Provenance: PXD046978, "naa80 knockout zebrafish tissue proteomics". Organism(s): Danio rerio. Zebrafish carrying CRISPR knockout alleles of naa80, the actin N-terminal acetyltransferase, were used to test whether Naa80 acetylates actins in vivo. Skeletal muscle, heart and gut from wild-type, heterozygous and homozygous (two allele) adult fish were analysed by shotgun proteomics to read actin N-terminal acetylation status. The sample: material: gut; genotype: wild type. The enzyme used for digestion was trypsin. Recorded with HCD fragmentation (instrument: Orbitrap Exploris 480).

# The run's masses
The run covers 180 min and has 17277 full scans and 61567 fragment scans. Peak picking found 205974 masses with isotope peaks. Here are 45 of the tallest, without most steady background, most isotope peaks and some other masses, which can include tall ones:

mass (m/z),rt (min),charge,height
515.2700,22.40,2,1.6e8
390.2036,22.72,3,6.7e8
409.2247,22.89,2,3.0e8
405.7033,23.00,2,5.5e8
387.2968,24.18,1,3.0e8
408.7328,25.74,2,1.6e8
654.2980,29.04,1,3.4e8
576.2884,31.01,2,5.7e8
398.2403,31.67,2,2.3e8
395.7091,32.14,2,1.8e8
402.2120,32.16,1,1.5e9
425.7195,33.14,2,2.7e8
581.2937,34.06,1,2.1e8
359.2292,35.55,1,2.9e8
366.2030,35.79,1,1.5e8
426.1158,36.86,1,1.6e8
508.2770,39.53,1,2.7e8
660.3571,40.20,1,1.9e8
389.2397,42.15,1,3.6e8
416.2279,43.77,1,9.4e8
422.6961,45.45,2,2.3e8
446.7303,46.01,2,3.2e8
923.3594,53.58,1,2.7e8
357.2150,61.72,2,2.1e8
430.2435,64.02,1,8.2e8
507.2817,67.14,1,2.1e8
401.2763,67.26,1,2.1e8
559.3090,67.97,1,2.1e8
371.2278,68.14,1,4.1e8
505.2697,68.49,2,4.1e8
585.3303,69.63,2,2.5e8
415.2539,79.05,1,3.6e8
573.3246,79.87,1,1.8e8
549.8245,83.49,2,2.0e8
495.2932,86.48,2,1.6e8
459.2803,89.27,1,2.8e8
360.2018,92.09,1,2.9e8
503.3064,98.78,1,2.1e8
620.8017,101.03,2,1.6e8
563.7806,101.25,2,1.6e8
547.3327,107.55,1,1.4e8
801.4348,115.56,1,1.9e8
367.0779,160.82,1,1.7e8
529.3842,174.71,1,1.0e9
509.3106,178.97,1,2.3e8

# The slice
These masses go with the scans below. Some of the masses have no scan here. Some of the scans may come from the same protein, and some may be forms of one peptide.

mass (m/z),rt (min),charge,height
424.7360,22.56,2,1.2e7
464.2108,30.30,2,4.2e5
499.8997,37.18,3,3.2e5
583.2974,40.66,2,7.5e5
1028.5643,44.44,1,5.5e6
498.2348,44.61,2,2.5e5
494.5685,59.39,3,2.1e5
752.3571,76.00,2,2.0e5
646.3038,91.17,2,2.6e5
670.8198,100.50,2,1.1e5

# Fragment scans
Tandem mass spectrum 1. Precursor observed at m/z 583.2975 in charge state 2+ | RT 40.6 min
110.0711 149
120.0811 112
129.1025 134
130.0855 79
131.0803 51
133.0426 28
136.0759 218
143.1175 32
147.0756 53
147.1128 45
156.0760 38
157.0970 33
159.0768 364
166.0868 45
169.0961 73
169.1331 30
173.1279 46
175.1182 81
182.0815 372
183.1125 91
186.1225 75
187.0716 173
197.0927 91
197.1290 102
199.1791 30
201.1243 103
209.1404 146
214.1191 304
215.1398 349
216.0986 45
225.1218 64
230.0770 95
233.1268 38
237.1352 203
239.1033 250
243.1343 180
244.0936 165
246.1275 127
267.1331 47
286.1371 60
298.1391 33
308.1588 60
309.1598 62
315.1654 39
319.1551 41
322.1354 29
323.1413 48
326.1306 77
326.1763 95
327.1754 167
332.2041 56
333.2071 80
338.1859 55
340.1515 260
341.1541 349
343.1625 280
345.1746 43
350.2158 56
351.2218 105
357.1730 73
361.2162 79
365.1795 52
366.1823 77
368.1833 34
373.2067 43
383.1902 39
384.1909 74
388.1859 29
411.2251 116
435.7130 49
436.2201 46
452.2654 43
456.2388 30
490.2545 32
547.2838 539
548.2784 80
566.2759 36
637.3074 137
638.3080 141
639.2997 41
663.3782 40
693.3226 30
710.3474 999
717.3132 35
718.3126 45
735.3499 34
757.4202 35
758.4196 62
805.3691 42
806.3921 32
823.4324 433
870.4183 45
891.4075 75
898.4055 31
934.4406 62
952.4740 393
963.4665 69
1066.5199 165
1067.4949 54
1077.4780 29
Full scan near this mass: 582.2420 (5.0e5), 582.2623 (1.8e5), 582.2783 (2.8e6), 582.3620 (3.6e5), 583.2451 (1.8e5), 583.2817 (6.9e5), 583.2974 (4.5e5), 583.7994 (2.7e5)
Marked peaks:
  136.0759 imm. Y
  175.1182 y1
  186.1225 a2
  197.0927 b2-NH3
  214.1191 b2
  315.1654 a3
  326.1306 b3-NH3
  343.1625 b3
  361.2162 y3
  456.2388 b4
  490.2545 y4
  547.2838 y5
  693.3226 y6-NH3
  710.3474 y6
  805.3691 b7
  806.3921 y7-NH3
  823.4324 y7
  952.4740 y8
  1066.5199 y9
Rank 1: VNELYGESVR [99%]
Source protein: Intelectin-1 isoform X1 (itln1, A0AC58JFF1)

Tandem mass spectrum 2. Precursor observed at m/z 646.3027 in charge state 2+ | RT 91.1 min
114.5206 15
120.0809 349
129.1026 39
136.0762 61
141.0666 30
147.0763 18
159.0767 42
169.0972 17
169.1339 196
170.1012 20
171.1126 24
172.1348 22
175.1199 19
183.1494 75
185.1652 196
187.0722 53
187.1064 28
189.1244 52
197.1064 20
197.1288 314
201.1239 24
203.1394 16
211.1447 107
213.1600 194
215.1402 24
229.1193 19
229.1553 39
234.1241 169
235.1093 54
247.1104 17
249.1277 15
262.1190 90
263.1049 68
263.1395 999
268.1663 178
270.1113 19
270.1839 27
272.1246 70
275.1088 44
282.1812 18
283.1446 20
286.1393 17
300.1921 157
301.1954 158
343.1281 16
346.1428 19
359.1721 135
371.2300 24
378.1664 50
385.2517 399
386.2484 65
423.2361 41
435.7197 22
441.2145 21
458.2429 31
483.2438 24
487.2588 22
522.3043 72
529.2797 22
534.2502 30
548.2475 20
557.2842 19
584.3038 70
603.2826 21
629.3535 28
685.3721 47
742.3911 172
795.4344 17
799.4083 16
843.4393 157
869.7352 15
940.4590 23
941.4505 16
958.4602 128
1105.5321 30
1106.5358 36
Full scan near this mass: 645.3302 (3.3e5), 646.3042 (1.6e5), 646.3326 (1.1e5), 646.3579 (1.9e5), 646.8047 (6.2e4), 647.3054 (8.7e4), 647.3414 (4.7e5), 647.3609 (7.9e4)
Marked peaks:
  120.0809 imm. F
  136.0762 imm. Y
  159.0767 a2
  175.1199 y1
  187.0722 b2
  423.2361 y3
  522.3043 y4
  685.3721 y5
  742.3911 y6
  843.4393 y7
  940.4590 y8-H2O
  941.4505 y8-NH3
  958.4602 y8
  1105.5321 y9
  1106.5358 y9 iso1
Rank 1: ADFDTGYVTFR [99%]
Source protein: Intelectin-1 isoform X1 (itln1, A0AC58JFF1)

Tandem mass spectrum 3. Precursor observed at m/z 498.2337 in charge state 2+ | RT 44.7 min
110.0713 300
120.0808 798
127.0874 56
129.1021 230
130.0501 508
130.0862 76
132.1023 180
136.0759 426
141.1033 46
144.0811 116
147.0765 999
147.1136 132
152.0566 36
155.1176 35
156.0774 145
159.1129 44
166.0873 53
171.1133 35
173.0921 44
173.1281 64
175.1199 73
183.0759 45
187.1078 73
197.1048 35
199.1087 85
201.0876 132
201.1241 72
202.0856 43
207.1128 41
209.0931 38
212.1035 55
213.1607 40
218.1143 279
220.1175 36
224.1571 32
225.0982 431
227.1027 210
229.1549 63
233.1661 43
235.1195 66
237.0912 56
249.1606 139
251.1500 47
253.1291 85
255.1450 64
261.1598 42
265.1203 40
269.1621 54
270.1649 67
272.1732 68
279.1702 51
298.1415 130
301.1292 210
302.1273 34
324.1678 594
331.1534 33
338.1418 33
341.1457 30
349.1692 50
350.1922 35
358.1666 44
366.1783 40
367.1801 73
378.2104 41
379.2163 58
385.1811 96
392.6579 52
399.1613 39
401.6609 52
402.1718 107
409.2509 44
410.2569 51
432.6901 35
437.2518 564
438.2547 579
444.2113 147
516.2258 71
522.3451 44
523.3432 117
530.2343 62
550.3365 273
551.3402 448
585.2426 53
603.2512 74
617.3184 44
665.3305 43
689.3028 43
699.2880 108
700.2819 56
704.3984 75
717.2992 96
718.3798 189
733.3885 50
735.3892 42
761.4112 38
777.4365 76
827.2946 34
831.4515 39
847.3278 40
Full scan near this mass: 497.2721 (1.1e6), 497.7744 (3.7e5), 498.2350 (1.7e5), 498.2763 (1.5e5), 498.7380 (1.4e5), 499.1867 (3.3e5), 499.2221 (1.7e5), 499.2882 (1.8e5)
Marked peaks:
  110.0713 imm. H
  120.0808 imm. F
  132.1023 y1
  136.0759 imm. Y
  261.1598 y2-H2O
  279.1702 y2
  301.1292 b2
  302.1273 b5++
  402.1718 b3
  432.6901 b7++
  516.2258 b4
  585.2426 b5-H2O
  603.2512 b5
  689.3028 a6
  699.2880 b6-H2O
  700.2819 b6-NH3
  717.2992 b6
  847.3278 b7-NH3
Rank 1: YHTNSNFL [65%]; something else [35%]
Source protein: Intelectin-1 isoform X1 (itln1, A0AC58JFF1), if the peptide is right

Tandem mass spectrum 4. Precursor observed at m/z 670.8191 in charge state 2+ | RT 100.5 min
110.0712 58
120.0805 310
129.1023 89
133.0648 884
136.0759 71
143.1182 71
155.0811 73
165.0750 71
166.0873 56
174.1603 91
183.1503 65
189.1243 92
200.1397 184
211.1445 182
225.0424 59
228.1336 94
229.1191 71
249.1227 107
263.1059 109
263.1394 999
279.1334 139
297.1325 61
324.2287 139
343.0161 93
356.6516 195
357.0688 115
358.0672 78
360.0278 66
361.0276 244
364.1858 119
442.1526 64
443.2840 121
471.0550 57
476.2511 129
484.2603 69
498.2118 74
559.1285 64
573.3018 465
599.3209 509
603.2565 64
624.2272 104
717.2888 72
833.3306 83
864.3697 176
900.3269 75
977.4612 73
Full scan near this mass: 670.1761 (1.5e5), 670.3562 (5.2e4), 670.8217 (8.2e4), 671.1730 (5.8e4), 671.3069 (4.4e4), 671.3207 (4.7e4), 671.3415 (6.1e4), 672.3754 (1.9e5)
Marked peaks:
  110.0712 imm. H
  120.0805 imm. F
  136.0759 imm. Y
  166.0873 y1
  263.1394 y2
  364.1858 y3
  476.2511 NFLT internal
  498.2118 b4-H2O
  603.2565 b5
  717.2888 b6
  864.3697 b7
  977.4612 b8
Rank 1: YHTNSNFLTPF [99%]
Source protein: Intelectin-1 isoform X1 (itln1, A0AC58JFF1)

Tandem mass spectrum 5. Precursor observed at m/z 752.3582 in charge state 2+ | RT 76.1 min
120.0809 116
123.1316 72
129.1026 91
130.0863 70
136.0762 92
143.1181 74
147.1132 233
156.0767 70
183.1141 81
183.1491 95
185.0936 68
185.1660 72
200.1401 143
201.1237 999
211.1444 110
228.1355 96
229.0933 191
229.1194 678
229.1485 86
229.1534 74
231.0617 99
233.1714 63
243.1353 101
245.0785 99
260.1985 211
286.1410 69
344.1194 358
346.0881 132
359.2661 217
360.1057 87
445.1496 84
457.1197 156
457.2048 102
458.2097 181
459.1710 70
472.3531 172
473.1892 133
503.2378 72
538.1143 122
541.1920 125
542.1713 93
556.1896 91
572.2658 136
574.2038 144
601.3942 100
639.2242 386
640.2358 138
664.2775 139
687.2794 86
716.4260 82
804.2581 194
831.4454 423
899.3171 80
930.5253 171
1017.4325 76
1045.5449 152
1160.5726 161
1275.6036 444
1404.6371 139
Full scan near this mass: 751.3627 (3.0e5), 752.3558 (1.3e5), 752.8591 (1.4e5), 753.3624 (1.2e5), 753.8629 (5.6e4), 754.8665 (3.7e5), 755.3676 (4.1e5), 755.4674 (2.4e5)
Marked peaks:
  129.1026 y1-H2O
  130.0863 y1-NH3
  147.1132 y1
  201.1237 a2
  229.1194 b2
  231.0617 DD internal
  243.1353 EI internal
  245.0785 ED internal
  260.1985 y2
  346.0881 DDD internal
  359.2661 y3
  360.1057 EDD internal
  459.1710 b4
  472.3531 y4
  473.1892 DDEI internal
  556.1896 b5-H2O
  572.2658 y10-NH3++
  574.2038 b5
  601.3942 y5
  716.4260 y6
  831.4454 y7
  930.5253 y8
  1045.5449 y9
  1160.5726 y10
  1275.6036 y11
  1404.6371 y12
Rank 1: VEDDDVDDEIVIK [99%]
Source protein: MKI67 FHA domain-interacting nucleolar phosphoprotein (nifk, Q8JIY8)

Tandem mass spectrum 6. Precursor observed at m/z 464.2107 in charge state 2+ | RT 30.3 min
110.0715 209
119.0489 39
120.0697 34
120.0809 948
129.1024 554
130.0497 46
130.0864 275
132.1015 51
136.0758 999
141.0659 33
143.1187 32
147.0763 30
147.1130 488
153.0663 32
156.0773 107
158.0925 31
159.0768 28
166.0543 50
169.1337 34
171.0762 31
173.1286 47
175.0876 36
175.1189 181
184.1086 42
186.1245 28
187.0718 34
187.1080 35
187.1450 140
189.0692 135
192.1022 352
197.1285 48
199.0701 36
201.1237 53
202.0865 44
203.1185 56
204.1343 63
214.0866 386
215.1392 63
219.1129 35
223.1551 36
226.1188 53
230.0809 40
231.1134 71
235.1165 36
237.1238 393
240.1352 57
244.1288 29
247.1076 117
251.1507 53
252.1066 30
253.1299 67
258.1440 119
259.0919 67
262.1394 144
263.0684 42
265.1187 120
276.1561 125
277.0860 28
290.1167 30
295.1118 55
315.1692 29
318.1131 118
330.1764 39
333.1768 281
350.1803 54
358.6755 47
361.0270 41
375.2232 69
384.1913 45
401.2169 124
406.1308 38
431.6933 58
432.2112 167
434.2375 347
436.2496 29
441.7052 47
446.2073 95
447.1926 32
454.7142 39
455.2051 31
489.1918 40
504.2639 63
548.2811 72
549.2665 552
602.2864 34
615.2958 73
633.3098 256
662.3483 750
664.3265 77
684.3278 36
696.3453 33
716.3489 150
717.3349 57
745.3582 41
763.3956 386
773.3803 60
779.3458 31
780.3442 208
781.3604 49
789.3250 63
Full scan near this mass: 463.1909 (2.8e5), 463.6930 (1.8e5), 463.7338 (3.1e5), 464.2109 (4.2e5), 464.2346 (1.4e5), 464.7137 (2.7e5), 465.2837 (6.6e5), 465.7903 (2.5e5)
Marked peaks:
  120.0809 imm. F
  129.1024 y1-H2O
  130.0864 y1-NH3
  147.1130 y1
  231.1134 b2-CH4SO
  244.1288 y2-H2O
  262.1394 y2
  295.1118 b2
  375.2232 y3
  406.1308 M(+15.99)EE internal
  432.2112 precursor-CH4SO++
  455.2051 precursor-H2O++
  504.2639 y4
  602.2864 b5-CH4SO
  615.2958 y5-H2O
  633.3098 y5
  716.3489 y6-CH4SO
  780.3442 y6
Rank 1: FM(+15.99)EEIDK [98%]
Source protein: Actin-related protein 2/3 complex subunit 4 (arpc4, Q6NZZ2)

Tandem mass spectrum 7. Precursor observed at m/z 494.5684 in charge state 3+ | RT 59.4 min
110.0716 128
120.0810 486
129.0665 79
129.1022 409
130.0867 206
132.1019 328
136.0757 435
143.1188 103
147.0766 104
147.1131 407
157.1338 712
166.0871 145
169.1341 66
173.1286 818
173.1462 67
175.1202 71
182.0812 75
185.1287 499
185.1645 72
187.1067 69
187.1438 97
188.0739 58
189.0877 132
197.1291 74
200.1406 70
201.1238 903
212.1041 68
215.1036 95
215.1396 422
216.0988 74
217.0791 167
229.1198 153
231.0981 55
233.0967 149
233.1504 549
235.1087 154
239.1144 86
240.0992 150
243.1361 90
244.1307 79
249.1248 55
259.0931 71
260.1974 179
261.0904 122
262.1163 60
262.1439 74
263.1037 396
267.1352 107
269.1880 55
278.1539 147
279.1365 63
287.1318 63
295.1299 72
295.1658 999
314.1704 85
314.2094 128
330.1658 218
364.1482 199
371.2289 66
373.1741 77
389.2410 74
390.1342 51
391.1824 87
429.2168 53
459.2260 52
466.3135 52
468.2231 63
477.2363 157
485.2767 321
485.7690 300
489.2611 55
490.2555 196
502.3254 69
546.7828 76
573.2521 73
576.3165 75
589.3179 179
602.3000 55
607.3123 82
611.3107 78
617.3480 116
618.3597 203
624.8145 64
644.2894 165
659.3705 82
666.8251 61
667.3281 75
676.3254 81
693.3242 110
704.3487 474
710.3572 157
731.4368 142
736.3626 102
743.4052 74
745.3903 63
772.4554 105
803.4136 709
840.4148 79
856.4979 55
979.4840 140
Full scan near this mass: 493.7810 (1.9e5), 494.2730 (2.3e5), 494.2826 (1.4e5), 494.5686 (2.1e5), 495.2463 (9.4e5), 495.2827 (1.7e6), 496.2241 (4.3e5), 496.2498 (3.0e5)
Marked peaks:
  129.1022 y1-H2O
  130.0867 y1-NH3
  147.1131 y1
  233.0967 a2
  261.0904 b2
  278.1539 y2
  390.1342 b3
  546.7828 y9++
  602.3000 y10-H2O++
  607.3123 y5
  611.3107 y10++
  666.8251 y11-H2O++
  667.3281 y11-H2O++ iso1
  736.3626 y6
  979.4840 y8
Rank 1: MEEIDKEISEMK [90%]
Source protein: Actin-related protein 2/3 complex subunit 4 (arpc4, Q6NZZ2)

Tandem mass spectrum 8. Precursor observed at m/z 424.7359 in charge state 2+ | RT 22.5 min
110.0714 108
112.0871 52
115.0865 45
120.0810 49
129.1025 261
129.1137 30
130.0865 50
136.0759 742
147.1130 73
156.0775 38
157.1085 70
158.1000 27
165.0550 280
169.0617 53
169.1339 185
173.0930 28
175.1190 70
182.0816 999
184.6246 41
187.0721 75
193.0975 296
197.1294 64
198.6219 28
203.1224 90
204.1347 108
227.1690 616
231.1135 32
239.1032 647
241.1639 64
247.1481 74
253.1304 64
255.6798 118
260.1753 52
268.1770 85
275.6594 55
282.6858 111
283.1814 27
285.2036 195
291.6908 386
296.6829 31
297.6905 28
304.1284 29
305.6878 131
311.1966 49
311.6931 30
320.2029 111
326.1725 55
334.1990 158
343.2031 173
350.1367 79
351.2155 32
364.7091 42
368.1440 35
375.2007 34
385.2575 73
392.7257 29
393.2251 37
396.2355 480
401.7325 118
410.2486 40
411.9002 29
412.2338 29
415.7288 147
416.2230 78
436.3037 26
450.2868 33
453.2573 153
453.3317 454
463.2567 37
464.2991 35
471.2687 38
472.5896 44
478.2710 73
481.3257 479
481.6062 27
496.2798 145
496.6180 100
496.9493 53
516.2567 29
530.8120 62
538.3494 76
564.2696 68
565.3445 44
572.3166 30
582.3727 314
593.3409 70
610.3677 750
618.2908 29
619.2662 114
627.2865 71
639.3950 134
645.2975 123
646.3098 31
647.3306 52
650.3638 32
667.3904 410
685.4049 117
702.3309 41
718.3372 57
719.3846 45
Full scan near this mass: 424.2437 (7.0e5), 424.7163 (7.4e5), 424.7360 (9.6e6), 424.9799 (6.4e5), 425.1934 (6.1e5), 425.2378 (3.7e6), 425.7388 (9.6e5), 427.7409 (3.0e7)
Marked peaks:
  112.0871 imm. R-NH3
  129.1137 a1
  136.0759 imm. Y
  169.0617 EG-H2O internal
  169.1339 PV-CO internal
  182.0816 y1
  187.0721 EG internal
  197.1294 PV internal
  239.1032 y2
  241.1639 b4++
  268.1770 b2-NH3
  285.2036 b2
  296.6829 b5-H2O++
  305.6878 b5++
  326.1725 PVE internal
  334.1990 b6++
  350.1367 y3-H2O
  368.1440 y3
  415.7288 precursor-H2O++
  416.2230 precursor-NH3++
  453.3317 a4
  464.2991 b4-NH3
  481.3257 b4
  564.2696 y5
  582.3727 a5
  593.3409 b5-NH3
  610.3677 b5
  639.3950 a6
  650.3638 b6-NH3
  667.3904 b6
Rank 1: RKPVEGY [70%]; something else [30%]
Source protein: Actin-related protein 2/3 complex subunit 4 (arpc4, Q6NZZ2), if the peptide is right

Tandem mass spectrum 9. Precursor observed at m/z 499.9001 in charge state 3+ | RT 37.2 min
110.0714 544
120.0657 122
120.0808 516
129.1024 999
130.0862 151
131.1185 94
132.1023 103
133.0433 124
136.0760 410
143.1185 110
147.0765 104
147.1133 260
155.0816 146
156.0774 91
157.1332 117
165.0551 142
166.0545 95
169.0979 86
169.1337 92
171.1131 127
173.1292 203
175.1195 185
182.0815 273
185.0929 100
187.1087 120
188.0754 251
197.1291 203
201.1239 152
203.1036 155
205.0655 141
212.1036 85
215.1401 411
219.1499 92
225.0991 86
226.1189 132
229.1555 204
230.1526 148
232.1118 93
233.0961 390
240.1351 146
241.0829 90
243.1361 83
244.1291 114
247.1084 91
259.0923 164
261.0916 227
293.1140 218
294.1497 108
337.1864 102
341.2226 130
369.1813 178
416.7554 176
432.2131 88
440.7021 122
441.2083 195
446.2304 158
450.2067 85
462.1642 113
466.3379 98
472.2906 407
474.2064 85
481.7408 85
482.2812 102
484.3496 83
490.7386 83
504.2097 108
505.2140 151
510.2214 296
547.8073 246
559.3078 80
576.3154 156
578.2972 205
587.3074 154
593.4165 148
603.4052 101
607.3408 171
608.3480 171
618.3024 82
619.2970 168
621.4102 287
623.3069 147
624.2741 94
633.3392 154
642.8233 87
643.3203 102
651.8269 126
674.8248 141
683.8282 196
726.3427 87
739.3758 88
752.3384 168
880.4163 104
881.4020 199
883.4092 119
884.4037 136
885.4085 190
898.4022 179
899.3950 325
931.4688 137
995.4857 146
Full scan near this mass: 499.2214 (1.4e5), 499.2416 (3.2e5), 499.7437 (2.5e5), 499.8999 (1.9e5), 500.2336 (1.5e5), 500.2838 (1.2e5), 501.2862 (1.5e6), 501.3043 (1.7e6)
Compared with scan 7, this peptide measures about 16.00 Da heavier. Shared peaks include scan 7's b2 and y1. Shifted by that mass, divided by the ion's charge: scan 7's y2 to 294.1497, y5 to 623.3069, y8 to 995.4857, y10++ to 619.2970.
Marked peaks:
  129.1024 y1-H2O
  130.0862 y1-NH3
  147.1133 y1
  230.1526 y2-CH4SO
  233.0961 a2
  261.0916 b2
  294.1497 y2
  432.2131 y7-NH3++
  510.2214 y4
  559.3078 y5-CH4SO
  587.3074 y10-CH4SO++
  619.2970 y10++
  623.3069 y5
  651.8269 y11-CH4SO++
  674.8248 y11-H2O++
  683.8282 y11++
  752.3384 y6
  995.4857 y8
Rank 1: MEEIDKEISEM(+15.99)K [90%]
Source protein: Actin-related protein 2/3 complex subunit 4 (arpc4, Q6NZZ2)

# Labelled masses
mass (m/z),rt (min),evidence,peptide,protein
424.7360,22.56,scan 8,RKPVEGY (uncertain),"arpc4, if the peptide is right"
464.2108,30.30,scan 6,FM(+15.99)EEIDK,arpc4
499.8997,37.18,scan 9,MEEIDKEISEM(+15.99)K,arpc4
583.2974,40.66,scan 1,VNELYGESVR,itln1
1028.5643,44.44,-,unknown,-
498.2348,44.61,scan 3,YHTNSNFL (uncertain),"itln1, if the peptide is right"
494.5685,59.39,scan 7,MEEIDKEISEMK,arpc4
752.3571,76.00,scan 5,VEDDDVDDEIVIK,nifk
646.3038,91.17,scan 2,ADFDTGYVTFR,itln1
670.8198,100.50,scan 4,YHTNSNFLTPF,itln1

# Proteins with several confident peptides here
- Scans 1, 2 and 4: 3 peptides of Intelectin-1 isoform X1 (itln1, A0AC58JFF1). These scans cover residues 172-182 and 221-241 of its 311 residues. Scan 3 may belong here too.
- Scans 6, 7 and 9: 2 peptides of Actin-related protein 2/3 complex subunit 4 (arpc4, Q6NZZ2). These scans cover residues 138-150 of its 168 residues. Scan 8 may belong here too.